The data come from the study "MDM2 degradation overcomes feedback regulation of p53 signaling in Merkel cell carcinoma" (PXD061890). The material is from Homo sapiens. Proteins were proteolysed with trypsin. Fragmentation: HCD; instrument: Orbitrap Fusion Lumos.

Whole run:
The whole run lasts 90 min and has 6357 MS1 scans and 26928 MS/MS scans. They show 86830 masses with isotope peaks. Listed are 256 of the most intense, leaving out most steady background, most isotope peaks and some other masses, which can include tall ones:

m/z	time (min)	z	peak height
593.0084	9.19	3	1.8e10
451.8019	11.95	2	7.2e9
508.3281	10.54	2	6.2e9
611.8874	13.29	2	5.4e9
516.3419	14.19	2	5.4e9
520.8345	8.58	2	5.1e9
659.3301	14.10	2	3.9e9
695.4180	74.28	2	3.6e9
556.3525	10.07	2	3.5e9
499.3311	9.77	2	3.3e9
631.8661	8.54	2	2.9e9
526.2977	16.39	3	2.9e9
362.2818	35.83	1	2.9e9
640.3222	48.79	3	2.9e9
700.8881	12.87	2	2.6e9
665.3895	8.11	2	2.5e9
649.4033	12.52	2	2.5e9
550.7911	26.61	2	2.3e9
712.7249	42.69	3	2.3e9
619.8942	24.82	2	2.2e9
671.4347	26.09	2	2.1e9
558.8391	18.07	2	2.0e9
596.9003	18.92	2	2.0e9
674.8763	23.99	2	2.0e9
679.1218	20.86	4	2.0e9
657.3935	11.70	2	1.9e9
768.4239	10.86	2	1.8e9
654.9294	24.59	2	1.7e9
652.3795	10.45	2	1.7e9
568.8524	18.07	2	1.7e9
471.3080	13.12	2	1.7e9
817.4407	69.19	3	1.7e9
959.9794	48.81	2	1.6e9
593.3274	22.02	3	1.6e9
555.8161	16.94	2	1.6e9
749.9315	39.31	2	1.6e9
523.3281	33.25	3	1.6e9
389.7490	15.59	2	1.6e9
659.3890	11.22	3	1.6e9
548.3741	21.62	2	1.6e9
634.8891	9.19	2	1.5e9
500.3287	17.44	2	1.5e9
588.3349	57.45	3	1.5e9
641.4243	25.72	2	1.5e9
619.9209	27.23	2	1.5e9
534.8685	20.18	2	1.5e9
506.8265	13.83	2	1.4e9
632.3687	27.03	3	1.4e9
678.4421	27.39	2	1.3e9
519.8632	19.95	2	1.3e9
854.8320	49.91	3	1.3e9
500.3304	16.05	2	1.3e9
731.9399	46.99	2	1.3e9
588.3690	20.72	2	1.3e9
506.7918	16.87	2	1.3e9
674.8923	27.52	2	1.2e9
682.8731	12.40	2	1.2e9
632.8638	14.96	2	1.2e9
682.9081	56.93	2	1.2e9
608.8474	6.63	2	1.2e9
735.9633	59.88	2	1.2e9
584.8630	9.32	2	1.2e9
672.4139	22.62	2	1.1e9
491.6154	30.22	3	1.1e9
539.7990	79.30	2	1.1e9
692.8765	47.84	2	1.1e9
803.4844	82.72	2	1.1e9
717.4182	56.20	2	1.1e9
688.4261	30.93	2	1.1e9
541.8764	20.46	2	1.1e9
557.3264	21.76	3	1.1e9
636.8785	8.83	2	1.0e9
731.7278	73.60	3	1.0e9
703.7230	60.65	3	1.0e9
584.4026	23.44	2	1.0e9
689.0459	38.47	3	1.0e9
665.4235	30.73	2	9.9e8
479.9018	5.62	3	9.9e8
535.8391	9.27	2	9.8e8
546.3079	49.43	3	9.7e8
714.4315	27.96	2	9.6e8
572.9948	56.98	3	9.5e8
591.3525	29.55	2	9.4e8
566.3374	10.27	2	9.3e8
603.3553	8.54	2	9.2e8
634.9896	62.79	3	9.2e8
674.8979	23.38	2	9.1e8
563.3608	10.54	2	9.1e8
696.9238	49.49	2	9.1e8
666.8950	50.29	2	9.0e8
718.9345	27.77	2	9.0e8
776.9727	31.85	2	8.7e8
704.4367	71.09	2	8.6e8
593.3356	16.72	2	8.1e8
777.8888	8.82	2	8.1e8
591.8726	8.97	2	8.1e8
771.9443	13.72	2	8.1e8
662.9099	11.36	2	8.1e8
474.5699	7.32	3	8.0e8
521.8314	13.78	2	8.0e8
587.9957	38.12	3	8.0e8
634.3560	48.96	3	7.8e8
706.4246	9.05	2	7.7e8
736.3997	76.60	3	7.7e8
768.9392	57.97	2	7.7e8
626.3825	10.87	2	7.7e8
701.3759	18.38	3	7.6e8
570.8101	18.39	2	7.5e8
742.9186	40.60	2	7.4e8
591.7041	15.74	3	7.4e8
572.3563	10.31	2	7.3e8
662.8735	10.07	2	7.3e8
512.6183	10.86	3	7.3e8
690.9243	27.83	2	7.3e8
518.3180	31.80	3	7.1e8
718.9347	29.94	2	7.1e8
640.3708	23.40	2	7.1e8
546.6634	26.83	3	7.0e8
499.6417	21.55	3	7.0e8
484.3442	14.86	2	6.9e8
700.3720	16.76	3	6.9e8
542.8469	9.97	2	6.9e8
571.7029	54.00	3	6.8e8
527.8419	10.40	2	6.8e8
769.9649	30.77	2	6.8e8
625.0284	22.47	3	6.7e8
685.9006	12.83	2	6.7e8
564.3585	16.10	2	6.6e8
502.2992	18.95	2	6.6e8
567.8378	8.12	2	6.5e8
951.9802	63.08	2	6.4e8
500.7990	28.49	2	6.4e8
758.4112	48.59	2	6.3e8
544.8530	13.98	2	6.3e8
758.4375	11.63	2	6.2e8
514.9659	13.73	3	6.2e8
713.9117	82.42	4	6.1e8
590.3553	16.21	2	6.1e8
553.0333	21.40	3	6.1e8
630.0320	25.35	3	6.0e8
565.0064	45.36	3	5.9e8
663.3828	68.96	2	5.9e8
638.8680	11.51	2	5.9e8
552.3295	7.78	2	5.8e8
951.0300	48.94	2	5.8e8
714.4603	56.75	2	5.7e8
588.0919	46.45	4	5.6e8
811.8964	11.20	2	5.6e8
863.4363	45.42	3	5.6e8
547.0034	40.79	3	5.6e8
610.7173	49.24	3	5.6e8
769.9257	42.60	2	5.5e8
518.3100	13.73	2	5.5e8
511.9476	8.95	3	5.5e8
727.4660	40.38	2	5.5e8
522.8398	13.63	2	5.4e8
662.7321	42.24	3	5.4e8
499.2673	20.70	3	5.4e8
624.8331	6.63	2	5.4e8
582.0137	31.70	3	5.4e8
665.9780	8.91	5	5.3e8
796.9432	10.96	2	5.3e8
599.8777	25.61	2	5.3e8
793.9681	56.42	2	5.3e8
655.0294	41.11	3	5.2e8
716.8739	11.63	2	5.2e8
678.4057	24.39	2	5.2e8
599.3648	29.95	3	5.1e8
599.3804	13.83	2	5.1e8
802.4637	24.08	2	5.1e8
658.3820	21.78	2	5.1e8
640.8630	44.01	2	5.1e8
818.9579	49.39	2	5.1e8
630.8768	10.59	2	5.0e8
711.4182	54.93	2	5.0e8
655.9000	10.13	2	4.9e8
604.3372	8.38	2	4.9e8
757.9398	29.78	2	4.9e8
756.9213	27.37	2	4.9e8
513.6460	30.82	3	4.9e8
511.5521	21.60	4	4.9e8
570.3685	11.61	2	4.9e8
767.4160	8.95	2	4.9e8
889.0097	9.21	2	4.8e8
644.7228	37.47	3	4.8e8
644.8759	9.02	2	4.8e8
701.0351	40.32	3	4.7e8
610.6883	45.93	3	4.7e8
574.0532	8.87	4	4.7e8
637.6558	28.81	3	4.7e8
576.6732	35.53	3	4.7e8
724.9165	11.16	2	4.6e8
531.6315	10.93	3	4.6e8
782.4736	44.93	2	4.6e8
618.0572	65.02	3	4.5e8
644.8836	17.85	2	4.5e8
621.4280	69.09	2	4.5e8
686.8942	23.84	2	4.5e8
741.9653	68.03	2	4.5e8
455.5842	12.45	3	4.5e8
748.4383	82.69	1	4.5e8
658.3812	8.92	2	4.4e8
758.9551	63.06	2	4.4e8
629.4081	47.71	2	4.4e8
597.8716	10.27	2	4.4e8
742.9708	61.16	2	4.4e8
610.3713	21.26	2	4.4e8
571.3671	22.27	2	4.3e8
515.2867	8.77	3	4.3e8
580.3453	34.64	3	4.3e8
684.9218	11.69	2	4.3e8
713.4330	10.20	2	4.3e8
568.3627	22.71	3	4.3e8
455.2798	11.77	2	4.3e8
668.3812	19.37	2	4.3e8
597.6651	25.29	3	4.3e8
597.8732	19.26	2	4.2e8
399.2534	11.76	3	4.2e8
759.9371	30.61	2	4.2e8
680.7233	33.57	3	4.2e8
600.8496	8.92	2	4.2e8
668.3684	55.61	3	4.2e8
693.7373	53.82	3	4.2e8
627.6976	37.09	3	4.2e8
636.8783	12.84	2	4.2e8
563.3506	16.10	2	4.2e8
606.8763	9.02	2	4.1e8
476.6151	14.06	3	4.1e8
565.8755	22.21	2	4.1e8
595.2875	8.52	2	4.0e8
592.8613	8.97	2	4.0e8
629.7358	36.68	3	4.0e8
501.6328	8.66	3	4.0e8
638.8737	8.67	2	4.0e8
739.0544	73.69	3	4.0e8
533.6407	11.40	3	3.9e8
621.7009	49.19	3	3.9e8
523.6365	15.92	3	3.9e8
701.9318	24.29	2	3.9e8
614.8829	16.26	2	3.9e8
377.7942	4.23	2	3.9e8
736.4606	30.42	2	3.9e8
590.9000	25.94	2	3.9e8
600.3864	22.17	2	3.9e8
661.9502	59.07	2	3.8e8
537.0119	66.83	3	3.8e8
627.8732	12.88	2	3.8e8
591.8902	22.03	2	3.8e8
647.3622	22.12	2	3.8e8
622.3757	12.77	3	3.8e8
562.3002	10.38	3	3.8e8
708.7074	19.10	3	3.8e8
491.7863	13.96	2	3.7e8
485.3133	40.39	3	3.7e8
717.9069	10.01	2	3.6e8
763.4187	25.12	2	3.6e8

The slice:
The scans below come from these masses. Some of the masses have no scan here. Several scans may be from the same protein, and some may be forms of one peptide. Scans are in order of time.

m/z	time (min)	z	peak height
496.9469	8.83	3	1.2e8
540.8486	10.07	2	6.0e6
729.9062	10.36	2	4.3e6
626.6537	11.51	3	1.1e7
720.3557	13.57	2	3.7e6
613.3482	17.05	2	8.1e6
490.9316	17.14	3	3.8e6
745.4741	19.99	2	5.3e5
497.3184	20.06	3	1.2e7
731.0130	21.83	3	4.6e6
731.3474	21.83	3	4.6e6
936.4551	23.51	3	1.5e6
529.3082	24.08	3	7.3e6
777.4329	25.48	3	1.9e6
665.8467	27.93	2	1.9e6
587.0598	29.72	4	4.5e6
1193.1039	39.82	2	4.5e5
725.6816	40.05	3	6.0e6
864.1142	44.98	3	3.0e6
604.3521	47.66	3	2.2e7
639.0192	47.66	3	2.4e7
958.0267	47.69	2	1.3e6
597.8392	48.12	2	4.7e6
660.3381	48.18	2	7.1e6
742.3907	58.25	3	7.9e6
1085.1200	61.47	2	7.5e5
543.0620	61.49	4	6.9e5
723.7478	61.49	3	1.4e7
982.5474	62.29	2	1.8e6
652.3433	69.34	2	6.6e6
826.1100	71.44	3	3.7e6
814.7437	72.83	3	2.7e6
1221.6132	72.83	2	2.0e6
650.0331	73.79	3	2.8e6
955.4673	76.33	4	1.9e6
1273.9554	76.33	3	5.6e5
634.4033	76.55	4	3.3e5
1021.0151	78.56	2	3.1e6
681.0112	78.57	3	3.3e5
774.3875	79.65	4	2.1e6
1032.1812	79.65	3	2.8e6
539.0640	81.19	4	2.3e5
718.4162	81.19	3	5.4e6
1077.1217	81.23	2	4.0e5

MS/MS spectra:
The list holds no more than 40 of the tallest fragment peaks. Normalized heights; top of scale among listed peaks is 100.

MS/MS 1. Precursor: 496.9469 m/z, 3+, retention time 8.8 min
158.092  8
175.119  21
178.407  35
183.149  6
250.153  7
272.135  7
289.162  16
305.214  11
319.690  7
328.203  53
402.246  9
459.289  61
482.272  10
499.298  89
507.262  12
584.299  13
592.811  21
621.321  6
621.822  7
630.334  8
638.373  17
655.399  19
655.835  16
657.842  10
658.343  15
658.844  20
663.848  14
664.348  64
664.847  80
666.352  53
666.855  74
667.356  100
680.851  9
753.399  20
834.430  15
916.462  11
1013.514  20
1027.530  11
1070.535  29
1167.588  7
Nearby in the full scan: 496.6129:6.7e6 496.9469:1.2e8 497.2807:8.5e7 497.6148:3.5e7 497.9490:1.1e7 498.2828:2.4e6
Interpreted peaks:
y1 175.119
y3 289.162
y4 402.246
y5 499.298
y5++ 250.153
y6 655.399
y6++ 328.203
b2 459.289
b5 834.430
y1-NH3 158.092
y3-NH3 272.135
y5-NH3 482.272
y6-NH3 638.373
y6-NH3++ 319.690
y7-NH3 753.399
y8-NH3 916.462
y9-NH3 1013.514
y9-NH3++ 507.262
y10-NH3 1070.535
intact tag 305.214
Candidate sequences:
  (+304.21)-PGPYDRPIGGR - firm, 99%
From: Heterogeneous nuclear ribonucleoprotein H3 (HNRNPH3, P31942)

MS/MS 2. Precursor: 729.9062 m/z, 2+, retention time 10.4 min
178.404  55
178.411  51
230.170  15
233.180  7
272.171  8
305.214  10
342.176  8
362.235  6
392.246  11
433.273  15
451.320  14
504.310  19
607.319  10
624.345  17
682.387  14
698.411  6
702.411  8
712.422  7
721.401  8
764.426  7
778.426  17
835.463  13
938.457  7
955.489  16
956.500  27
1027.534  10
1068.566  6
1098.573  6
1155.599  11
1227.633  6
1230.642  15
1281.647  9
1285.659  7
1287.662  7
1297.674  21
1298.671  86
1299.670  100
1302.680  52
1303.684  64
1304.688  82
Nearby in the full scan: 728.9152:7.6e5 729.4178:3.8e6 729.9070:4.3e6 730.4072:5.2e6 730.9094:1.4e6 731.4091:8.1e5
Interpreted peaks:
y6 624.345
b1 362.235
b2 433.273
b3 504.310
b5 764.426
b6 835.463
y3-NH3 342.176
y6-NH3 607.319
intact tag 305.214
Candidate sequences:
  (+304.21)-GAAPYAPPAPSR - good, 90%
From: Forkhead box protein O6 (FOXO6, A8MYZ6)

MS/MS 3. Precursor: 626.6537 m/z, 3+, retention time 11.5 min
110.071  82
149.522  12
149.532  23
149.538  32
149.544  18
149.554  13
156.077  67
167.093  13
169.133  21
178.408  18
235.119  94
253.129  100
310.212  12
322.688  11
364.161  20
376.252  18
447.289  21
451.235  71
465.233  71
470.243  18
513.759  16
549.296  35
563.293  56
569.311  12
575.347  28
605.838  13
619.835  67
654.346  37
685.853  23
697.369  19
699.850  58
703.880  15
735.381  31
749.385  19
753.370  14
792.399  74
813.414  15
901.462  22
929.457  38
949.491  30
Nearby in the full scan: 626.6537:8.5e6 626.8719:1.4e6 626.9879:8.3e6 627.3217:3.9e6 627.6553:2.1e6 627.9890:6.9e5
Interpreted peaks:
y1 156.077
y2 253.129
y6 753.370
y8 949.491
b1 376.252
b2 447.289
b3 575.347
b4 735.381
b5 792.399
b6 929.457
b6++ 465.233
b7++ 513.759
b8++ 563.293
b9++ 619.835
b10++ 699.850
b11++ 749.385
b12++ 813.414
y2-H2O 235.119
y3-NH3 364.161
a6 901.462
int PVL 310.212
int PVLC(+57.02) 470.243
int PVLC(+57.02)V 569.311
int PVLC(+57.02)VQ 697.369
immonium H 110.071
Candidate sequences:
  (+304.21)-AAQC(+57.02)GHPVLC(+57.02)VQPH - firm, 99%
From: Nuclear factor 1 C-type (NFIC, P08651)

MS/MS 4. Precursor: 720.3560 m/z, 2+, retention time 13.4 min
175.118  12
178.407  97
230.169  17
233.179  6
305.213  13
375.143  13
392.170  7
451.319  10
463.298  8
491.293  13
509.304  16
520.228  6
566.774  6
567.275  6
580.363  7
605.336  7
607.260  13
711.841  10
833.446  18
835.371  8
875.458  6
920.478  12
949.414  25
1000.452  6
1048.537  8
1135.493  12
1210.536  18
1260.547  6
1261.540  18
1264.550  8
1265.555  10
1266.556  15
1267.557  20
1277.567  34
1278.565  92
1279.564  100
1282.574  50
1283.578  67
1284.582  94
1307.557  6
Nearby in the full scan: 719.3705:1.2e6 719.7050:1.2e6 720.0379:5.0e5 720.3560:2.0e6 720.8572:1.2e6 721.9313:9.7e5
Interpreted peaks:
y1 175.118
y3 392.170
y4 520.228
y5 607.260
y7 835.371
y8 949.414
b1 491.293
b2 605.336
b4 833.446
b5 920.478
b6 1048.537
y3-NH3 375.143
a1 463.298
prec-NH3++ 711.841
intact tag 305.213
Candidate sequences:
  (+304.21)-WNDISQC(+57.02)GR - firm, 99%
From: ERO1-like protein alpha (ERO1A, Q96HE7)

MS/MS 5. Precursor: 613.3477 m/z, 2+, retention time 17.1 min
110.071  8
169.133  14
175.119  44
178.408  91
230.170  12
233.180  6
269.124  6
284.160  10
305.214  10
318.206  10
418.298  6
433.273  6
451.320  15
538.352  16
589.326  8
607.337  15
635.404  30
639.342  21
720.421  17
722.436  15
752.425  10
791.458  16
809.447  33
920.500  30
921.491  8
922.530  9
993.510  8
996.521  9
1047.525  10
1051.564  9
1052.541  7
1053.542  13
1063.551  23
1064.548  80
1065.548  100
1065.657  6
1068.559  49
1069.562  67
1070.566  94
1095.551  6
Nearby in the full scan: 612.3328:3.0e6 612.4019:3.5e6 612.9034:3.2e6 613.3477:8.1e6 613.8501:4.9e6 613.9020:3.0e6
Interpreted peaks:
y1 175.119
b4 639.342
b5 752.425
b6 809.447
b7 922.530
b8 1051.564
intact tag 305.214
Candidate sequences:
  (+304.21)-GGYGLGLER - fair, 80%
From: Asparagine--tRNA ligase, cytoplasmic (NARS1, O43776), if the peptide is right

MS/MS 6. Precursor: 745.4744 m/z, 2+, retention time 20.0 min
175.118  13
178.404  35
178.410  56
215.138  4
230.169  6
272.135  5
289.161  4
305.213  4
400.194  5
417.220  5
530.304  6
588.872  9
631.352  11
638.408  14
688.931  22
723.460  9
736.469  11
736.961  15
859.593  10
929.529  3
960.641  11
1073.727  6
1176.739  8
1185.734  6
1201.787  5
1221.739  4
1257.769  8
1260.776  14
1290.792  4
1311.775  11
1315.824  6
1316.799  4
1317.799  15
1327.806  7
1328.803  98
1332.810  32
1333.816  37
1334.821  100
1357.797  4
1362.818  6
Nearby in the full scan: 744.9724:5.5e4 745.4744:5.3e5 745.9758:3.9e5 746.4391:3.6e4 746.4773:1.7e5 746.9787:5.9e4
Interpreted peaks:
y1 175.118
y2 289.161
y3 417.220
y4 530.304
y5 631.352
y7 1176.739
y7++ 588.872
y8++ 638.408
y9++ 688.931
b2 215.138
b5 859.593
b6 960.641
b7 1073.727
b8 1201.787
b9 1315.824
y2-NH3 272.135
y3-NH3 400.194
prec-H2O++ 736.469
prec-NH3++ 736.961
intact tag 305.213
Candidate sequences:
  ITVK(+304.21)LTIQNR - firm, 99%
From: Large ribosomal subunit protein uL11 (RPL12, P30050)

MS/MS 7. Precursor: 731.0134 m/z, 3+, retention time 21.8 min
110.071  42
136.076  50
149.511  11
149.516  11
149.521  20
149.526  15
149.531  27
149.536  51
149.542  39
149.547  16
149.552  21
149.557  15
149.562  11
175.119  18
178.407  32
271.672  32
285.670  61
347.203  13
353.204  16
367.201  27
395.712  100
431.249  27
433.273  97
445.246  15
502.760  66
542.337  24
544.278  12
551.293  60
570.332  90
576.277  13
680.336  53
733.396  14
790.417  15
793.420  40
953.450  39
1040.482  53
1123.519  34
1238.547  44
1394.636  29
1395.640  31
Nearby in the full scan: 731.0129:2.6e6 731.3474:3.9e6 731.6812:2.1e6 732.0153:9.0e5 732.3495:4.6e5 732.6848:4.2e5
Interpreted peaks:
y1 175.119
y3 347.203
y5 551.293
y6 680.336
y7 793.420
y8 953.450
y9 1040.482
b1 433.273
b2 570.332
b2++ 285.670
b3 733.396
b3++ 367.201
b4 790.417
b4++ 395.712
b5++ 445.246
b6++ 502.760
b7++ 576.277
y10-CH4SO 1123.519
y11-CH4SO 1238.547
y13-CH4SO 1394.636
a2 542.337
immonium H 110.071
immonium Y 136.076
y13-CH4SO isotope 1395.640
Candidate sequences:
  (+304.21)-QHYGVDM(+15.99)SC(+57.02)LEGFATR - firm, 99%
From: Protein arginine N-methyltransferase 6 (PRMT6, Q96LA8)

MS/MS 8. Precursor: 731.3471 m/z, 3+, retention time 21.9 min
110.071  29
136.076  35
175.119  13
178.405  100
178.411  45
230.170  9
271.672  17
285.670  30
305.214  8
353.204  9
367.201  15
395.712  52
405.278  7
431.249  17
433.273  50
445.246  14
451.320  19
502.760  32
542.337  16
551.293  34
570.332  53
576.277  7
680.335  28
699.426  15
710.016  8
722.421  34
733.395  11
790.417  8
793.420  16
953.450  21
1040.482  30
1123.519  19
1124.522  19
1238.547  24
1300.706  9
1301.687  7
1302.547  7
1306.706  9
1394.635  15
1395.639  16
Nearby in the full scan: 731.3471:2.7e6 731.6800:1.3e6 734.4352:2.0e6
Interpreted peaks:
y1 175.119
y5 551.293
y6 680.335
y7 793.420
y8 953.450
y9 1040.482
y11 1302.547
b1 433.273
b2 570.332
b2++ 285.670
b3 733.395
b3++ 367.201
b4 790.417
b4++ 395.712
b5++ 445.246
b6++ 502.760
b7++ 576.277
y10-CH4SO 1123.519
y11-CH4SO 1238.547
y13-CH4SO 1394.635
a1 405.278
a2 542.337
immonium H 110.071
immonium Y 136.076
intact tag 305.214
y10-CH4SO isotope 1124.522
y13-CH4SO isotope 1395.639
Candidate sequences:
  (+304.21)-QHYGVDM(+15.99)SC(+57.02)LEGFATR isolated at M+1 - firm, 99%
From: Protein arginine N-methyltransferase 6 (PRMT6, Q96LA8)

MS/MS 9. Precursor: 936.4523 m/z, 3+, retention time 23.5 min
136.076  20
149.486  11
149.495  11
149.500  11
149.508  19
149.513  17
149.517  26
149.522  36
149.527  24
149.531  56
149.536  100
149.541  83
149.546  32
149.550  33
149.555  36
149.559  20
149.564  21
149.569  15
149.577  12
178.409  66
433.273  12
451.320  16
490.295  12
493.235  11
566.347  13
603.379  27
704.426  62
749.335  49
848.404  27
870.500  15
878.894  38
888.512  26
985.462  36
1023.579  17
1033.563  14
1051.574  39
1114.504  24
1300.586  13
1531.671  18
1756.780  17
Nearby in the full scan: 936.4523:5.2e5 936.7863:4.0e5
Interpreted peaks:
y6 749.335
y7 848.404
y8 985.462
y8++ 493.235
y9 1114.504
y10 1300.586
y13 1531.671
y15 1756.780
y15++ 878.894
b1 433.273
b2 490.295
b3 603.379
b4 704.426
b6 888.512
b7 1051.574
b6-H2O 870.500
b7-H2O 1033.563
a7 1023.579
immonium Y 136.076
Candidate sequences:
  (+304.21)-QGITPSYPQGSSWEHVSNNVC(+57.02)R - firm, 99%
From: Tectonin beta-propeller repeat-containing protein 1 (TECPR1, Q7Z6L1)

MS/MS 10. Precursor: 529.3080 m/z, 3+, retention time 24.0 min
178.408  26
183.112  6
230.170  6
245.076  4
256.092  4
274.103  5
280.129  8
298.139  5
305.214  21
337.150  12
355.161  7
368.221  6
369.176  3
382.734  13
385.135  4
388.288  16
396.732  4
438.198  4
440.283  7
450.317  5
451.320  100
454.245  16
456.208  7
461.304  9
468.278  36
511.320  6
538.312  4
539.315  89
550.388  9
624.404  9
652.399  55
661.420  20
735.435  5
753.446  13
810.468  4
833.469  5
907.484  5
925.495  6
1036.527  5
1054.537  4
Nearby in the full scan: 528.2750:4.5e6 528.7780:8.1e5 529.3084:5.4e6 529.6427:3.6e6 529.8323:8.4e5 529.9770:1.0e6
Interpreted peaks:
y1 451.320
b6 907.484
y3-H2O 661.420
intact tag 305.214
Candidate sequences:
  (+304.21)-ALGVM(+15.99)DDLK(+304.21) - tentative, 55%
From: Alpha-1,3-mannosyl-glycoprotein 2-beta-N-acetylglucosaminyltransferase (MGAT1, P26572), if the peptide is right

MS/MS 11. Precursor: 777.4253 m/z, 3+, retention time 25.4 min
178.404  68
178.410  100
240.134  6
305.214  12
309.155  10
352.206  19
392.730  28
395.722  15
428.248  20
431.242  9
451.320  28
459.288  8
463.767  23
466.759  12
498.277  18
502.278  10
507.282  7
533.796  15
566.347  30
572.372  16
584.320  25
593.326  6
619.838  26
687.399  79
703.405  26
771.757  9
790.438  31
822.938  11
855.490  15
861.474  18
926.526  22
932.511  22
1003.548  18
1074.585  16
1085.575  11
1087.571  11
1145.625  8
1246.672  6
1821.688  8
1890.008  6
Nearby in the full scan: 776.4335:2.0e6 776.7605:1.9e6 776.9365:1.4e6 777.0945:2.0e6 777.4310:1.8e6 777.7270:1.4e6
Interpreted peaks:
y1 451.320
y2 566.347
y3 703.405
y3++ 352.206
y4 790.438
y4++ 395.722
y5 861.474
y5++ 431.242
y6 932.511
y6++ 466.759
y7 1003.548
y7++ 502.278
y8 1074.585
y9 1145.625
y10 1246.672
b2 459.288
b3 572.372
b4 687.399
b6 855.490
b7 926.526
int PAA 240.134
intact tag 305.214
Candidate sequences:
  (+304.21)-PGLDPAASATAAAAASHDK(+304.21) - firm, 99%
From: Upstream stimulatory factor 2 (USF2, Q15853)

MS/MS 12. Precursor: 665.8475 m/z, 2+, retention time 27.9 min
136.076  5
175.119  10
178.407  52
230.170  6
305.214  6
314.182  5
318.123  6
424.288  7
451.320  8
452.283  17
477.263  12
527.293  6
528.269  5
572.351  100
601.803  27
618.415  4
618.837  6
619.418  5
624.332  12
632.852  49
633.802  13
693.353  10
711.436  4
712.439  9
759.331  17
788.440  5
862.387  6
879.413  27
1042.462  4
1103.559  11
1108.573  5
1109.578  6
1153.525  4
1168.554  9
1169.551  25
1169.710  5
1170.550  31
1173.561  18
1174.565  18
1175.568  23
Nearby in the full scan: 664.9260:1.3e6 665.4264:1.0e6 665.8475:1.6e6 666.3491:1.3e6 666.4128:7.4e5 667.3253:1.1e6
Interpreted peaks:
y1 175.119
y7 879.413
b1 452.283
y2-NH3 318.123
y7-NH3 862.387
a1 424.288
immonium Y 136.076
intact tag 305.214
Candidate sequences:
  (+304.21)-FPLNGYC(+57.02)R - good, 90%
From: BTB/POZ domain-containing protein KCTD15 (KCTD15, Q96SI1)

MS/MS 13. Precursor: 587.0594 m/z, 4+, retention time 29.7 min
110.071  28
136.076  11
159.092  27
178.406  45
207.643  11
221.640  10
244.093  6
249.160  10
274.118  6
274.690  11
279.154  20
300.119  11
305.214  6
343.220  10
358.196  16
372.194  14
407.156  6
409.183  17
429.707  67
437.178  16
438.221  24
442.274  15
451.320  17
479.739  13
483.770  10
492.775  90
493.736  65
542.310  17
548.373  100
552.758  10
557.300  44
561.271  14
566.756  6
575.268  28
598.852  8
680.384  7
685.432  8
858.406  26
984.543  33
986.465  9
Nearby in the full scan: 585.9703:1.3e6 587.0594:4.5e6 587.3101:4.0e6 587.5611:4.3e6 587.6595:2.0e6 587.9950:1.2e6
Interpreted peaks:
y1 451.320
y2 548.373
y2++ 274.690
y3 685.432
y3++ 343.220
y6 984.543
y6++ 492.775
y7++ 542.310
y8++ 598.852
y9++ 680.384
b1 442.274
b1++ 221.640
b2 557.300
b2++ 279.154
b3++ 372.194
b4 858.406
b4++ 429.707
b5 986.465
b5++ 493.736
b6++ 575.268
y6-H2O++ 483.770
b6-NH3++ 566.756
int DQ 244.093
int PSD 300.119
int DQY 407.156
int PSDH 437.178
immonium H 110.071
immonium Y 136.076
immonium W 159.092
intact tag 305.214
Candidate sequences:
  (+304.21)-HDWDQYLVPSDHPK(+304.21) - firm, 99%
From: Programmed cell death protein 7 (PDCD7, Q8N8D1)

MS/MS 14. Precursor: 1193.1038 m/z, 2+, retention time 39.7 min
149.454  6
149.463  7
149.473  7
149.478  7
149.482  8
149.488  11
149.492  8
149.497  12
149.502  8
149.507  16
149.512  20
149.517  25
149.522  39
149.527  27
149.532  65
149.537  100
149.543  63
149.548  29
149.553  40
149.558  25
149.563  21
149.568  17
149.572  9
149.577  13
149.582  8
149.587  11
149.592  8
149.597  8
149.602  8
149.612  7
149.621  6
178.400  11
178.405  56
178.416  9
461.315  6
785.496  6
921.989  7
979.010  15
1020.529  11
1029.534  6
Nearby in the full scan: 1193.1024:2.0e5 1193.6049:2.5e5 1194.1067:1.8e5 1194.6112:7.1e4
Interpreted peaks:
b1 461.315
b4 785.496
b17-NH3++ 1020.529
Candidate sequences:
  (+304.21)-RPLNPLASGQGTSEENTFY - tentative, 55%
From: ERO1-like protein alpha (ERO1A, Q96HE7), if the peptide is right

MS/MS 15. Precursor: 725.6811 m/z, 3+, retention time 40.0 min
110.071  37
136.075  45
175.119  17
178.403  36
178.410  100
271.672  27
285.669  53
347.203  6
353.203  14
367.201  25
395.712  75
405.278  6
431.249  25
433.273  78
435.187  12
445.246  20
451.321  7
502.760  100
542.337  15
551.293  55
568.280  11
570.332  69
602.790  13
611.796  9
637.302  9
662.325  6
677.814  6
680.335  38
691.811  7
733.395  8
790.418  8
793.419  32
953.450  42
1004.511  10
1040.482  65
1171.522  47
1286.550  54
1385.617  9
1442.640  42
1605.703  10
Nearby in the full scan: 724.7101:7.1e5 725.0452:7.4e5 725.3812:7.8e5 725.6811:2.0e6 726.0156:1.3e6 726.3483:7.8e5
Relative to scan 7, this peptide measures about 16.00 Da lighter. Recurring here: that scan's b6++, y1, y3, y5, y6, y7, y8 and y9. Shifted by that mass, divided by the ion's charge: scan 7's b7++ to 568.280.
Interpreted peaks:
y1 175.119
y3 347.203
y5 551.293
y6 680.335
y7 793.419
y8 953.450
y9 1040.482
y10 1171.522
y11 1286.550
y12 1385.617
y13 1442.640
y14 1605.703
b1 433.273
b2 570.332
b2++ 285.669
b3 733.395
b3++ 367.201
b4 790.418
b4++ 395.712
b5++ 445.246
b6 1004.511
b6++ 502.760
b7++ 568.280
b8++ 611.796
b9++ 691.811
y6-H2O 662.325
b8-H2O++ 602.790
a1 405.278
a2 542.337
int YGVD 435.187
immonium H 110.071
immonium Y 136.075
Candidate sequences:
  (+304.21)-QHYGVDMSC(+57.02)LEGFATR - firm, 99%
From: Protein arginine N-methyltransferase 6 (PRMT6, Q96LA8)

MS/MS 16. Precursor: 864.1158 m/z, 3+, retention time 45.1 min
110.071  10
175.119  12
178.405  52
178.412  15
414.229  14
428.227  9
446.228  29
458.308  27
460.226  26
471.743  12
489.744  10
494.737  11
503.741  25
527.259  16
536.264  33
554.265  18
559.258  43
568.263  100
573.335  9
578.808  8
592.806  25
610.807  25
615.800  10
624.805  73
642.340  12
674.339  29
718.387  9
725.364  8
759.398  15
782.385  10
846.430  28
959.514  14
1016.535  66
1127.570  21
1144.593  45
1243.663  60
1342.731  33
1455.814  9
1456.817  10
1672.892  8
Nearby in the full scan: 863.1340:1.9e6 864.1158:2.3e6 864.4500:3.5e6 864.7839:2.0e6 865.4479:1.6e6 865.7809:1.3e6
Interpreted peaks:
y1 175.119
y4 458.308
y5 573.335
y7 759.398
y8 846.430
y9 959.514
y10 1016.535
y11 1144.593
y12 1243.663
y13 1342.731
y14 1455.814
b3 725.364
b4 782.385
b5++ 460.226
b6++ 503.741
b7++ 568.263
b8++ 624.805
b9++ 674.339
y9-NH3++ 471.743
y11-NH3 1127.570
b4-CH4SO 718.387
b6-H2O++ 494.737
b7-H2O++ 559.258
b8-H2O++ 615.800
immonium H 110.071
y14 isotope 1456.817
Candidate sequences:
  (+304.21)-C(+57.02)LM(+15.99)GHSEIVVQGLSGEDVLAR - firm, 99%
From: Protein arginine N-methyltransferase 6 (PRMT6, Q96LA8)

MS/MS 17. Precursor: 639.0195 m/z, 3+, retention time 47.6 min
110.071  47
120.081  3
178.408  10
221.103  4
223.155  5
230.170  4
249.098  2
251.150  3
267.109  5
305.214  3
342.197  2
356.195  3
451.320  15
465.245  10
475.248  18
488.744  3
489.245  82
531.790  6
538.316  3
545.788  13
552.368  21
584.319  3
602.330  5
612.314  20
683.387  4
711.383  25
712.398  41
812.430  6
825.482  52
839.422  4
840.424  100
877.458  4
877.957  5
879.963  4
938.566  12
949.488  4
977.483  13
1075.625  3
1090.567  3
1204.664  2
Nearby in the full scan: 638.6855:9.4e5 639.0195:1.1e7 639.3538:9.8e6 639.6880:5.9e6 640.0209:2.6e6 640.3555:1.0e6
Interpreted peaks:
y1 451.320
y2 552.368
y3 712.398
y4 825.482
y5 938.566
y6 1075.625
y6++ 538.316
y7 1204.664
b1 465.245
b2 612.314
b3 711.383
b4 840.424
b5 977.483
b5++ 489.245
b6 1090.567
b6++ 545.788
b7++ 602.330
a2 584.319
a3 683.387
a4 812.430
a5 949.488
int HI-CO 223.155
int EH-H2O 249.098
int HI 251.150
int EH 267.109
immonium H 110.071
immonium F 120.081
intact tag 305.214
Candidate sequences:
  (+304.21)-C(+57.02)FVEHILC(+57.02)TK(+304.21) - firm, 99%
From: Nuclear pore complex protein Nup88 (NUP88, Q99567)

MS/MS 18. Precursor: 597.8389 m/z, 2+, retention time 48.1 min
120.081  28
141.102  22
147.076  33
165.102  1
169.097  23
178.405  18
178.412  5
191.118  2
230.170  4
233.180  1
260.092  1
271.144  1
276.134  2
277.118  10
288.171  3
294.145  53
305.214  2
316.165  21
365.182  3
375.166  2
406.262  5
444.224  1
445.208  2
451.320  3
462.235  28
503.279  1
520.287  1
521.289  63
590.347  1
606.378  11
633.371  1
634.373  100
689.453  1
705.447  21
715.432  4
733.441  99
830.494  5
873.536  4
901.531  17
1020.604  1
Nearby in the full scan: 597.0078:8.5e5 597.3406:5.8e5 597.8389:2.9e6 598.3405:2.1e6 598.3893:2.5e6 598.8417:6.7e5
Interpreted peaks:
y1 147.076
y2 294.145
y3 365.182
y4 462.235
b1 406.262
b2 521.289
b3 634.373
b4 733.441
b5 830.494
b6 901.531
y2-H2O 276.134
y2-NH3 277.118
y4-H2O 444.224
y4-NH3 445.208
b2-H2O 503.279
b4-H2O 715.432
a3 606.378
a4 705.447
a6 873.536
int PA-CO 141.102
int PA 169.097
int PAF 316.165
immonium F 120.081
intact tag 305.214
Candidate sequences:
  (+304.21)-TDLVPAFQ - firm, 99%
From: Serine/threonine-protein phosphatase 2A 65 kDa regulatory subunit A alpha isoform (PPP2R1A, P30153)

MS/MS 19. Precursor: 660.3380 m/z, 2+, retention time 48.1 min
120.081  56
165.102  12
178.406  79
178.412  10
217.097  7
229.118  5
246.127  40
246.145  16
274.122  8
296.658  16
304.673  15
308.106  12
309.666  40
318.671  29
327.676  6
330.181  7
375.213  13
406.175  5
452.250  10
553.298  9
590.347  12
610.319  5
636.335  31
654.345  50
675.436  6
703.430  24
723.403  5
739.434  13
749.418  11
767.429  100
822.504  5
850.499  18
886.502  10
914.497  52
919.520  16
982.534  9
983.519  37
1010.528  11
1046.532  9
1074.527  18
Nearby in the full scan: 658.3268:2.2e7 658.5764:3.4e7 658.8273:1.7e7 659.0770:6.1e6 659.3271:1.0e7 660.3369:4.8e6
Interpreted peaks:
y2 246.145
y3 406.175
b1 452.250
b2 553.298
b3 654.345
b4 767.429
b5 914.497
b6 1074.527
y2-NH3 229.118
b3-CH4SO 590.347
b3-H2O 636.335
b4-CH4SO 703.430
b4-H2O 749.418
b5-CH4SO 850.499
b6-CH4SO 1010.528
a4 739.434
a5 886.502
a6 1046.532
int C(+57.02)I-CO 246.127
int C(+57.02)I 274.122
int FC(+57.02) 308.106
immonium F 120.081
Candidate sequences:
  (+304.21)-M(+15.99)TTLFC(+57.02)IN - firm, 99%
From: Serine/threonine-protein phosphatase 2A 65 kDa regulatory subunit A alpha isoform (PPP2R1A, P30153) (or a close relative)

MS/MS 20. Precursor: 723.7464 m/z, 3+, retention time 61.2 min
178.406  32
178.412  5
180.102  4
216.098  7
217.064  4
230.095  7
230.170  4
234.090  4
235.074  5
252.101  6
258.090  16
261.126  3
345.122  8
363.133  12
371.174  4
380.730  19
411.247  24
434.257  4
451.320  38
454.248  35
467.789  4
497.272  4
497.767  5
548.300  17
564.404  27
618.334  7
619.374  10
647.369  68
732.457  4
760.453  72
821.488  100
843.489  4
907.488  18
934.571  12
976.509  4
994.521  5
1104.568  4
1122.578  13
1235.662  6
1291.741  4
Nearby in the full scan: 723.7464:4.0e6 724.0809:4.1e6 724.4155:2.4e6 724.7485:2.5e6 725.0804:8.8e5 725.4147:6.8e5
Interpreted peaks:
y1 451.320
y2 564.404
y4 821.488
y4++ 411.247
y5 934.571
y5++ 467.789
b1 434.257
b2 548.300
b3 647.369
b4 760.453
b5 907.488
b6 994.521
b7 1122.578
b8 1235.662
b5-CH4SO 843.489
b6-H2O 976.509
b7-H2O 1104.568
a3 619.374
a4 732.457
int SQ 216.098
int M(+15.99)S-H2O 217.064
int PC(+57.02)-CO 230.095
int M(+15.99)S 235.074
int PC(+57.02) 258.090
int IM(+15.99) 261.126
int M(+15.99)SQ-H2O 345.122
int M(+15.99)SQ 363.133
int LPC(+57.02) 371.174
Candidate sequences:
  (+304.21)-ENVIM(+15.99)SQILPC(+57.02)IK(+304.21) - firm, 99%
From: Serine/threonine-protein phosphatase 2A 65 kDa regulatory subunit A alpha isoform (PPP2R1A, P30153)

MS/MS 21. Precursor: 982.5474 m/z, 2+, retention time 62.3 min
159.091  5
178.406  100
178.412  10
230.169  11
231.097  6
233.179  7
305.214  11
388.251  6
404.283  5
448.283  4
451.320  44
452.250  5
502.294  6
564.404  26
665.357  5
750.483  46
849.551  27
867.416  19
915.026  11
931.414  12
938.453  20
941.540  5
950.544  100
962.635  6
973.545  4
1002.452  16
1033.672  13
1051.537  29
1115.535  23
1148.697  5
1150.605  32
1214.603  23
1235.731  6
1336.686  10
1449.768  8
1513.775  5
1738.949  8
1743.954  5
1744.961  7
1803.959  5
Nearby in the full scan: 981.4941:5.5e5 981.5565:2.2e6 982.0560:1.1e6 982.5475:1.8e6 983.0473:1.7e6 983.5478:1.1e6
Interpreted peaks:
y1 451.320
y2 564.404
y3 750.483
y4 849.551
y5 962.635
y6 1033.672
y7 1148.697
y8 1235.731
b1 452.250
b5 931.414
b6 1002.452
b7 1115.535
b8 1214.603
b10 1513.775
b2-CH4SO 502.294
b3-CH4SO 665.357
b5-CH4SO 867.416
b6-CH4SO 938.453
b7-CH4SO 1051.537
b8-CH4SO 1150.605
b9-CH4SO 1336.686
b10-CH4SO 1449.768
prec-CH4SO++ 950.544
prec-H2O++ 973.545
immonium W 159.091
intact tag 305.214
Candidate sequences:
  (+304.21)-M(+15.99)NYSDAIVWLK(+304.21) - firm, 99%
From: Asparagine--tRNA ligase, cytoplasmic (NARS1, O43776)

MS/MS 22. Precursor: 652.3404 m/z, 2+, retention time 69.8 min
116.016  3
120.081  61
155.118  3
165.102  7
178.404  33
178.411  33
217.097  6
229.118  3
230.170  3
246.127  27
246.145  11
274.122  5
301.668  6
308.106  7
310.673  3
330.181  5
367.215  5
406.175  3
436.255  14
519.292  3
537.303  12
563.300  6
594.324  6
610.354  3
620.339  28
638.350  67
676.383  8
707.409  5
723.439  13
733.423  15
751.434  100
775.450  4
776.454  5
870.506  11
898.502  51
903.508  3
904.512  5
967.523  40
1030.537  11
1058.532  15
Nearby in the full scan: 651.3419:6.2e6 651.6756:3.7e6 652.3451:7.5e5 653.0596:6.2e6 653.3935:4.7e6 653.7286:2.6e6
Against scan 19, the neutral mass is about 16.00 Da lighter. Shared peaks include that scan's y2 and y3. Moved by the same mass: scan 19's b1 to 436.255, b2 to 537.303, b3 to 638.350, b4 to 751.434, b5 to 898.502.
Interpreted peaks:
y2 246.145
y3 406.175
b1 436.255
b2 537.303
b3 638.350
b4 751.434
b5 898.502
b6 1058.532
y2-NH3 229.118
b2-H2O 519.292
b3-H2O 620.339
b4-H2O 733.423
a3 610.354
a4 723.439
a5 870.506
a6 1030.537
int C(+57.02)I-CO 246.127
int C(+57.02)I 274.122
int FC(+57.02) 308.106
immonium F 120.081
Candidate sequences:
  (+304.21)-MTTLFC(+57.02)IN - firm, 99%
From: Serine/threonine-protein phosphatase 2A 65 kDa regulatory subunit A alpha isoform (PPP2R1A, P30153) (or a close relative)

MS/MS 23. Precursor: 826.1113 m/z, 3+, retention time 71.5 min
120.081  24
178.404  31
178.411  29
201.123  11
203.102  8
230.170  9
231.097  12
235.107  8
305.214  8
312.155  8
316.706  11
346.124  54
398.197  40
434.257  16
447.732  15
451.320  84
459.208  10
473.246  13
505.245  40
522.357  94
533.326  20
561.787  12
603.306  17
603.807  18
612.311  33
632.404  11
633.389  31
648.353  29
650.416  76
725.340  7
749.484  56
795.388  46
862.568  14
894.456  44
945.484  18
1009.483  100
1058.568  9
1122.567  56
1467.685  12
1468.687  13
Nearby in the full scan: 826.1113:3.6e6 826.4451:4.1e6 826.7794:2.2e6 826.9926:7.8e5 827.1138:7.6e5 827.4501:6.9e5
Interpreted peaks:
y1 451.320
y2 522.357
y3 650.416
y4 749.484
y5 862.568
b1 434.257
b2 533.326
b3 648.353
b4 795.388
b5 894.456
b6 1009.483
b7 1122.567
b10 1467.685
y3-H2O 632.404
y3-NH3 633.389
b6-CH4SO 945.484
b7-CH4SO 1058.568
int TE-CO 203.102
int TE 231.097
int TED 346.124
int DITE 459.208
immonium F 120.081
intact tag 305.214
b10 isotope 1468.687
Candidate sequences:
  (+304.21)-EVDM(+15.99)VDITEDFLVQAK(+304.21) - firm, 99%
From: N-terminal Xaa-Pro-Lys N-methyltransferase 1 (NTMT1, Q9BV86)

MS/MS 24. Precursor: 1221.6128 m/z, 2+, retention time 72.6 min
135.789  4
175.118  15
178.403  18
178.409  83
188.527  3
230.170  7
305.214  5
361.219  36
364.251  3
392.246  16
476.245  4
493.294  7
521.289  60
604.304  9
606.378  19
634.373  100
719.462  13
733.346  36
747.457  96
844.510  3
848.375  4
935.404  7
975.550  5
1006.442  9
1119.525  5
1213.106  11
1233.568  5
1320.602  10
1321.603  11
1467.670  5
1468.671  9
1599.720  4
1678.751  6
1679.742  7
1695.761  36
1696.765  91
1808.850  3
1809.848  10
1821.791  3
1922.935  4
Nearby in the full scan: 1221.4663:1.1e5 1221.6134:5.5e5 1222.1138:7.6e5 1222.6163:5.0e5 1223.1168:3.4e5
Interpreted peaks:
y1 175.118
y3 361.219
y4 476.245
y5 604.304
y6 733.346
y7 848.375
y8 935.404
y9 1006.442
y10 1119.525
y11 1233.568
y12 1320.602
y13 1467.670
y15 1695.761
y16 1808.850
b1 392.246
b2 521.289
b3 634.373
b4 747.457
b5 844.510
b6 975.550
a1 364.251
a2 493.294
a3 606.378
a4 719.462
prec-NH3++ 1213.106
intact tag 305.214
y12 isotope 1321.603
Candidate sequences:
  (+304.21)-SEIIPMFSNLASDEQDSVR - firm, 99%
From: Serine/threonine-protein phosphatase 2A 65 kDa regulatory subunit A alpha isoform (PPP2R1A, P30153)

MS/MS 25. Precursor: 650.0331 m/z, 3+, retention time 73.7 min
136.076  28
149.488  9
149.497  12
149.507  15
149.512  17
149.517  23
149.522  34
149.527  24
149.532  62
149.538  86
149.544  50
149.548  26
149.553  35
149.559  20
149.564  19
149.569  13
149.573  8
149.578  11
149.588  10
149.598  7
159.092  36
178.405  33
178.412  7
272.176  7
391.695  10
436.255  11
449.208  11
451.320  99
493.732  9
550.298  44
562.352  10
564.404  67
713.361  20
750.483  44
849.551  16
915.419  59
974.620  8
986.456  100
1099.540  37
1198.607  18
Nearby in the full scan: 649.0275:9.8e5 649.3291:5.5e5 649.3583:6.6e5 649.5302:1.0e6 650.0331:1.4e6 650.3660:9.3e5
Relative to scan 21, this peptide measures about 16.00 Da lighter. Shared peaks include scan 21's y1, y2, y3 and y4. Shifted by that mass: scan 21's b1 to 436.255, b5 to 915.419, b6 to 986.456, b7 to 1099.540, b8 to 1198.607.
Interpreted peaks:
y1 451.320
y2 564.404
y3 750.483
y4 849.551
b1 436.255
b2 550.298
b3 713.361
b5 915.419
b6 986.456
b7 1099.540
b8 1198.607
immonium Y 136.076
immonium W 159.092
Candidate sequences:
  (+304.21)-MNYSDAIVWLK(+304.21) - firm, 99%
From: Asparagine--tRNA ligase, cytoplasmic (NARS1, O43776)

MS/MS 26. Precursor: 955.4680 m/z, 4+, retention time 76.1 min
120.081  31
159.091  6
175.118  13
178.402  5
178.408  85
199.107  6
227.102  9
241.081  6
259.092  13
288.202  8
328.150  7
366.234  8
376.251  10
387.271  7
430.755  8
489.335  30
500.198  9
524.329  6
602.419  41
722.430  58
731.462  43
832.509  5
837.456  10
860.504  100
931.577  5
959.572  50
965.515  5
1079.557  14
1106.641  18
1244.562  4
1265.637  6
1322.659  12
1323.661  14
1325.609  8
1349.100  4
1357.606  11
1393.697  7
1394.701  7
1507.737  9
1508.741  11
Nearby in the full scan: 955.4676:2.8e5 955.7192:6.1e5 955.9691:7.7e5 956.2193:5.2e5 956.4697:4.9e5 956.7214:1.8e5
Interpreted peaks:
y1 175.118
y2 288.202
y3 387.271
y4 524.329
y6 722.430
y7 837.456
y8 965.515
y9 1079.557
y10 1265.637
y11 1322.659
y12 1393.697
y13 1507.737
b1 376.251
b2 489.335
b3 602.419
b4 731.462
b5 860.504
b6 959.572
b7 1106.641
a5 832.509
a6 931.577
int PT 199.107
int PE 227.102
int EE-H2O 241.081
int EE 259.092
int PET 328.150
int PETGD 500.198
immonium F 120.081
immonium W 159.091
y11 isotope 1323.661
y12 isotope 1394.701
y13 isotope 1508.741
Candidate sequences:
  (+304.21)-ALIEEVFPETGDVM(+15.99)C(+57.02)NSVNAGWNQDPTHVIR - firm, 99%
From: BTB/POZ domain-containing protein KCTD15 (KCTD15, Q96SI1)

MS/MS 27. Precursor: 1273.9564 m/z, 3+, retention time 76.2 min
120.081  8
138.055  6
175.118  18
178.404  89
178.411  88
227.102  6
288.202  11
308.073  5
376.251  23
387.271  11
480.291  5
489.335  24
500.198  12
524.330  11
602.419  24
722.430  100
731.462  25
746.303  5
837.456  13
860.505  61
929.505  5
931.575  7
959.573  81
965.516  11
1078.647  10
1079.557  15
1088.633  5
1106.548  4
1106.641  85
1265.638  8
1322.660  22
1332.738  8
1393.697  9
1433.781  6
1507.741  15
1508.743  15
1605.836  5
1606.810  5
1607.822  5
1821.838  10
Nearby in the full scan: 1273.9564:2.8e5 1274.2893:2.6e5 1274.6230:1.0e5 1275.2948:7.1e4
Interpreted peaks:
y1 175.118
y2 288.202
y3 387.271
y4 524.330
y6 722.430
y7 837.456
y8 965.516
y9 1079.557
y10 1265.638
y11 1322.660
y12 1393.697
y13 1507.741
y14 1606.810
b1 376.251
b2 489.335
b3 602.419
b4 731.462
b5 860.505
b6 959.573
b7 1106.641
b9 1332.738
b10 1433.781
b12 1605.836
b7-H2O 1088.633
a6 931.575
a7 1078.647
int PE 227.102
int M(+15.99)C(+57.02) 308.073
int PETGD 500.198
immonium F 120.081
y13 isotope 1508.743
y14 isotope 1607.822
Candidate sequences:
  (+304.21)-ALIEEVFPETGDVM(+15.99)C(+57.02)NSVNAGWNQDPTHVIR isolated at M+1 - firm, 99%
From: BTB/POZ domain-containing protein KCTD15 (KCTD15, Q96SI1)

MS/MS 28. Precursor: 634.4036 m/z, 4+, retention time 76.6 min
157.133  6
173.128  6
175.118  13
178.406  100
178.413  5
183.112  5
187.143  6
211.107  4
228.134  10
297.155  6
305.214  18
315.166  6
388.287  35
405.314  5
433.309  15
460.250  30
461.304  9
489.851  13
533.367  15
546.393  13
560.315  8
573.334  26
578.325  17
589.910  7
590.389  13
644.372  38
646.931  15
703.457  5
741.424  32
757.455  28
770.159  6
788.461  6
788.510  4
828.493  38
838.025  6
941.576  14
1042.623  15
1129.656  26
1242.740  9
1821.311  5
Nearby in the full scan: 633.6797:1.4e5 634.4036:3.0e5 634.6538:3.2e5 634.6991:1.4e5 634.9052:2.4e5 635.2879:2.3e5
Interpreted peaks:
y1 175.118
y4 460.250
y5 573.334
y6 644.372
y7 757.455
y8 828.493
y9 941.576
y10 1042.623
y11 1129.656
y12 1242.740
y13++ 838.025
b2 228.134
b3 315.166
b6++ 646.931
b2-NH3 211.107
b3-H2O 297.155
b9-H2O++ 788.510
int IK(+304.21) 546.393
intact tag 305.214
Candidate sequences:
  LNSIK(+304.21)K(+304.21)LSTIALALGVER - firm, 99%
From: Serine/threonine-protein phosphatase 2A 65 kDa regulatory subunit A alpha isoform (PPP2R1A, P30153) (or a close relative)

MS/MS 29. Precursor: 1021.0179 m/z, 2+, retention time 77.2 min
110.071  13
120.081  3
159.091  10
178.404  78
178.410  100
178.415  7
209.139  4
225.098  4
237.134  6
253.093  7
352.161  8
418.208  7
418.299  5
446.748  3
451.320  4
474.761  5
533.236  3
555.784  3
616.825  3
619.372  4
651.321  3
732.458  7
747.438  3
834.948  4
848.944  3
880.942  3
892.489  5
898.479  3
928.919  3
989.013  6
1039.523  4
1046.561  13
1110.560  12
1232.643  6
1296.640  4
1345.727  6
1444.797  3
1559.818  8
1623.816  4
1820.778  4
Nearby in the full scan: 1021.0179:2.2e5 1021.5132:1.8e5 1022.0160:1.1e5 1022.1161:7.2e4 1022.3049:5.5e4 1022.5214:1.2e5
Interpreted peaks:
y3 418.208
y4 533.236
b1 418.299
b3 619.372
b4 732.458
b5 892.489
b6 1039.523
b7 1110.560
b8 1296.640
b11 1623.816
b12++ 880.942
b7-CH4SO 1046.561
b8-CH4SO 1232.643
b9-CH4SO 1345.727
b10-CH4SO 1444.797
b11-CH4SO 1559.818
prec-CH4SO++ 989.013
int VDH 352.161
immonium H 110.071
immonium W 159.091
Candidate sequences:
  (+304.21)-LNSLC(+57.02)M(+15.99)AWLVDHVY - firm, 99%
From: Serine/threonine-protein phosphatase 2A 65 kDa regulatory subunit A alpha isoform (PPP2R1A, P30153) (or a close relative)

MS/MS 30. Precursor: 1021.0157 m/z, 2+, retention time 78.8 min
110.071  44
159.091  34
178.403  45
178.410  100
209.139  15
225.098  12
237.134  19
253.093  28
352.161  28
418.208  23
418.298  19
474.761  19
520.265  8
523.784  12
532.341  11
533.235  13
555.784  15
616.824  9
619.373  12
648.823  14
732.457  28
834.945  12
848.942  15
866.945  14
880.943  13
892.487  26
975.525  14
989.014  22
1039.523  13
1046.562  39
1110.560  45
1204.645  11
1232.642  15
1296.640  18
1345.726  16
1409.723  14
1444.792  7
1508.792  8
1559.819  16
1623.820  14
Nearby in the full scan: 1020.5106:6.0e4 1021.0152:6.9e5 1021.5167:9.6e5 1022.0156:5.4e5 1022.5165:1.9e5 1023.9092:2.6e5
The same precursor as scan 29, but 2 min later. Recurring here: scan 29's b5, b6, b7, b8, b11, b12++, y3 and y4.
Interpreted peaks:
y3 418.208
y4 533.235
b1 418.298
b2 532.341
b3 619.373
b4 732.457
b5 892.487
b6 1039.523
b7 1110.560
b8 1296.640
b9 1409.723
b10 1508.792
b11 1623.820
b12++ 880.943
b6-CH4SO 975.525
b7-CH4SO 1046.562
b8-CH4SO 1232.642
b9-CH4SO 1345.726
b10-CH4SO 1444.792
b11-CH4SO 1559.819
prec-CH4SO++ 989.014
int VDH 352.161
immonium H 110.071
immonium W 159.091
Candidate sequences:
  (+304.21)-LNSLC(+57.02)M(+15.99)AWLVDHVY - firm, 99%
From: Serine/threonine-protein phosphatase 2A 65 kDa regulatory subunit A alpha isoform (PPP2R1A, P30153) (or a close relative)

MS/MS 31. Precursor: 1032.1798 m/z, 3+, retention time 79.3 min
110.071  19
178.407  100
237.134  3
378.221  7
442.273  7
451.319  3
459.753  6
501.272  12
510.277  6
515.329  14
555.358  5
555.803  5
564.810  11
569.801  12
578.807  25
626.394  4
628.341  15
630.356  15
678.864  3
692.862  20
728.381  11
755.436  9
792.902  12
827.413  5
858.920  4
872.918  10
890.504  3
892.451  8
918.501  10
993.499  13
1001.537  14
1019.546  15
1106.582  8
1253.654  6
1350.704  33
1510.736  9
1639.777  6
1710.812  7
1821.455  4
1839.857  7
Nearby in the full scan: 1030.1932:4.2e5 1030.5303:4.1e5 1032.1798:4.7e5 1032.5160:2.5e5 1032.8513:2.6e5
Interpreted peaks:
y4 515.329
y5 630.356
y7 892.451
y8 993.499
y9 1106.582
y10 1253.654
y11 1350.704
y12 1510.736
y13 1639.777
y14 1710.812
y15 1839.857
b1 442.273
b2 555.358
b3 626.394
b4 755.436
b4++ 378.221
b5 918.501
b5++ 459.753
b6 1019.546
b6++ 510.277
b7++ 578.807
b8++ 628.341
b9++ 692.862
b10++ 728.381
b11++ 792.902
b12++ 872.918
b6-H2O 1001.537
b6-H2O++ 501.272
b7-H2O++ 569.801
a5 890.504
int HV 237.134
immonium H 110.071
Candidate sequences:
  (+304.21)-HLAEYTHVEAEC(+57.02)PFLTFDDLLNR - firm, 99%
From: Asparagine--tRNA ligase, cytoplasmic (NARS1, O43776)

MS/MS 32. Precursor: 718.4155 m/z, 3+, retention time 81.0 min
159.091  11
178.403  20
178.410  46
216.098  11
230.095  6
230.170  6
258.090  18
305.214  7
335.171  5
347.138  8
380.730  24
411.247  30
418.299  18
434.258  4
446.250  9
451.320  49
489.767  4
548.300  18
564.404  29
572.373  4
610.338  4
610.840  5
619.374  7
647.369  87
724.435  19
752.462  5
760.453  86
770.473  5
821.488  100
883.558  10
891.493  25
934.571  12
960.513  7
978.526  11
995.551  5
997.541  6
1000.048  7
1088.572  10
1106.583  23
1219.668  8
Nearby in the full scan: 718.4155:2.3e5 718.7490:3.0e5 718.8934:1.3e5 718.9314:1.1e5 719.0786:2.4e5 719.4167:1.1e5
Against scan 20, the neutral mass is about 15.99 Da lighter. The peaks in common include that scan's b2, b3, b4, y1, y2, y4, y4++ and y5. Moved by the same mass: scan 20's b5 to 891.493, b6 to 978.526, b7 to 1106.583, b8 to 1219.668.
Interpreted peaks:
y1 451.320
y2 564.404
y3 724.435
y4 821.488
y4++ 411.247
y5 934.571
b1 434.258
b2 548.300
b3 647.369
b4 760.453
b5 891.493
b6 978.526
b7 1106.583
b8 1219.668
b6-H2O 960.513
b7-H2O 1088.572
a3 619.374
int SQ 216.098
int PC(+57.02)-CO 230.095
int PC(+57.02) 258.090
int MSQ 347.138
intact tag 305.214
Candidate sequences:
  (+304.21)-ENVIMSQILPC(+57.02)IK(+304.21) - firm, 99%
From: Serine/threonine-protein phosphatase 2A 65 kDa regulatory subunit A alpha isoform (PPP2R1A, P30153)

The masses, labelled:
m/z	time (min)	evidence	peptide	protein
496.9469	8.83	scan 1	(+304.21)-PGPYDRPIGGR	HNRNPH3
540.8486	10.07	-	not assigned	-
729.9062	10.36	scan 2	(+304.21)-GAAPYAPPAPSR	FOXO6
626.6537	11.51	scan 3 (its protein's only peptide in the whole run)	(+304.21)-AAQC(+57.02)GHPVLC(+57.02)VQPH	NFIC (rests on one peptide)
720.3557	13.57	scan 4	(+304.21)-WNDISQC(+57.02)GR	ERO1A
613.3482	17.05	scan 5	(+304.21)-GGYGLGLER (uncertain)	NARS1, if the peptide is right
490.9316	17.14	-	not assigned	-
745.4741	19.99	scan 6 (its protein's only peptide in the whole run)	ITVK(+304.21)LTIQNR	RPL12 (rests on one peptide)
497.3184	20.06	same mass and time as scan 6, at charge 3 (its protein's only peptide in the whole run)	ITVK(+304.21)LTIQNR	RPL12 (rests on one peptide)
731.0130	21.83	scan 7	(+304.21)-QHYGVDM(+15.99)SC(+57.02)LEGFATR	PRMT6
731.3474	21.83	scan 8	(+304.21)-QHYGVDM(+15.99)SC(+57.02)LEGFATR isolated at M+1	PRMT6
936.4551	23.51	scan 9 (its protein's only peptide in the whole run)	(+304.21)-QGITPSYPQGSSWEHVSNNVC(+57.02)R	TECPR1 (rests on one peptide)
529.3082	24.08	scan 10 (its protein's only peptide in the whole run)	(+304.21)-ALGVM(+15.99)DDLK(+304.21) (uncertain)	MGAT1, if the peptide is right (rests on one peptide)
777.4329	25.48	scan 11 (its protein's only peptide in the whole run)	(+304.21)-PGLDPAASATAAAAASHDK(+304.21)	USF2 (rests on one peptide)
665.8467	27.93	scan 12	(+304.21)-FPLNGYC(+57.02)R	KCTD15
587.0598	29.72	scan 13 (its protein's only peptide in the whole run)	(+304.21)-HDWDQYLVPSDHPK(+304.21)	PDCD7 (rests on one peptide)
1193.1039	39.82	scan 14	(+304.21)-RPLNPLASGQGTSEENTFY (uncertain)	ERO1A, if the peptide is right
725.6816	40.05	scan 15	(+304.21)-QHYGVDMSC(+57.02)LEGFATR	PRMT6
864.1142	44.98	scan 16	(+304.21)-C(+57.02)LM(+15.99)GHSEIVVQGLSGEDVLAR	PRMT6
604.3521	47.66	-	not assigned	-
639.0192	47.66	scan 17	(+304.21)-C(+57.02)FVEHILC(+57.02)TK(+304.21)	NUP88
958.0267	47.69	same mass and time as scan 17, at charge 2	(+304.21)-C(+57.02)FVEHILC(+57.02)TK(+304.21)	NUP88
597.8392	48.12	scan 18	(+304.21)-TDLVPAFQ	PPP2R1A
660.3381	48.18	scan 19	(+304.21)-M(+15.99)TTLFC(+57.02)IN	PPP2R1A (or a close relative)
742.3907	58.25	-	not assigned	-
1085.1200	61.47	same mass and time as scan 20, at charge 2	(+304.21)-ENVIM(+15.99)SQILPC(+57.02)IK(+304.21)	PPP2R1A
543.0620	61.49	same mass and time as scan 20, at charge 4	(+304.21)-ENVIM(+15.99)SQILPC(+57.02)IK(+304.21)	PPP2R1A
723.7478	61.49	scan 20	(+304.21)-ENVIM(+15.99)SQILPC(+57.02)IK(+304.21)	PPP2R1A
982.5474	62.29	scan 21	(+304.21)-M(+15.99)NYSDAIVWLK(+304.21)	NARS1
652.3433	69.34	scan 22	(+304.21)-MTTLFC(+57.02)IN	PPP2R1A (or a close relative)
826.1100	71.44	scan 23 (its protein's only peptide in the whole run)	(+304.21)-EVDM(+15.99)VDITEDFLVQAK(+304.21)	NTMT1 (rests on one peptide)
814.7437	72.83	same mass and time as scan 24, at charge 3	(+304.21)-SEIIPMFSNLASDEQDSVR	PPP2R1A
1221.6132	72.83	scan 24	(+304.21)-SEIIPMFSNLASDEQDSVR	PPP2R1A
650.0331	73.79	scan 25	(+304.21)-MNYSDAIVWLK(+304.21)	NARS1
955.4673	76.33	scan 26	(+304.21)-ALIEEVFPETGDVM(+15.99)C(+57.02)NSVNAGWNQDPTHVIR	KCTD15
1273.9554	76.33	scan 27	(+304.21)-ALIEEVFPETGDVM(+15.99)C(+57.02)NSVNAGWNQDPTHVIR isolated at M+1	KCTD15
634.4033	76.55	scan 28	LNSIK(+304.21)K(+304.21)LSTIALALGVER	PPP2R1A (or a close relative)
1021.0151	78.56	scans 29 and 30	(+304.21)-LNSLC(+57.02)M(+15.99)AWLVDHVY	PPP2R1A (or a close relative)
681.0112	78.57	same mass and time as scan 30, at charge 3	(+304.21)-LNSLC(+57.02)M(+15.99)AWLVDHVY	PPP2R1A (or a close relative)
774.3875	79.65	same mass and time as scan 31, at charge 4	(+304.21)-HLAEYTHVEAEC(+57.02)PFLTFDDLLNR	NARS1
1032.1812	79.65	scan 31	(+304.21)-HLAEYTHVEAEC(+57.02)PFLTFDDLLNR	NARS1
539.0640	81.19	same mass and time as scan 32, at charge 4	(+304.21)-ENVIMSQILPC(+57.02)IK(+304.21)	PPP2R1A
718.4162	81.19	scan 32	(+304.21)-ENVIMSQILPC(+57.02)IK(+304.21)	PPP2R1A
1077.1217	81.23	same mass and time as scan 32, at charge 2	(+304.21)-ENVIMSQILPC(+57.02)IK(+304.21)	PPP2R1A

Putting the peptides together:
- Scans 7, 8, 15 and 16: 2 peptides of Protein arginine N-methyltransferase 6 (PRMT6, Q96LA8). These scans cover residues 213-249 of its 375 residues.
- Scans 12, 26 and 27: 2 peptides of BTB/POZ domain-containing protein KCTD15 (KCTD15, Q96SI1). These scans cover residues 188-226 of its 283 residues.
- Scans 18, 19, 20, 22, 24, 28, 29, 30 and 32: 6 peptides of Serine/threonine-protein phosphatase 2A 65 kDa regulatory subunit A alpha isoform (PPP2R1A, P30153). These scans cover residues 29-46, 203-221, 281-288, 319-331, 443-456 and 499-506 of its 589 residues. 3 of the peptides could also come from a close relative.
- Scans 21, 25 and 31: 2 peptides of Asparagine--tRNA ligase, cytoplasmic (NARS1, O43776). These scans cover residues 331-353 and 391-401 of its 548 residues. Scan 5 may belong here too.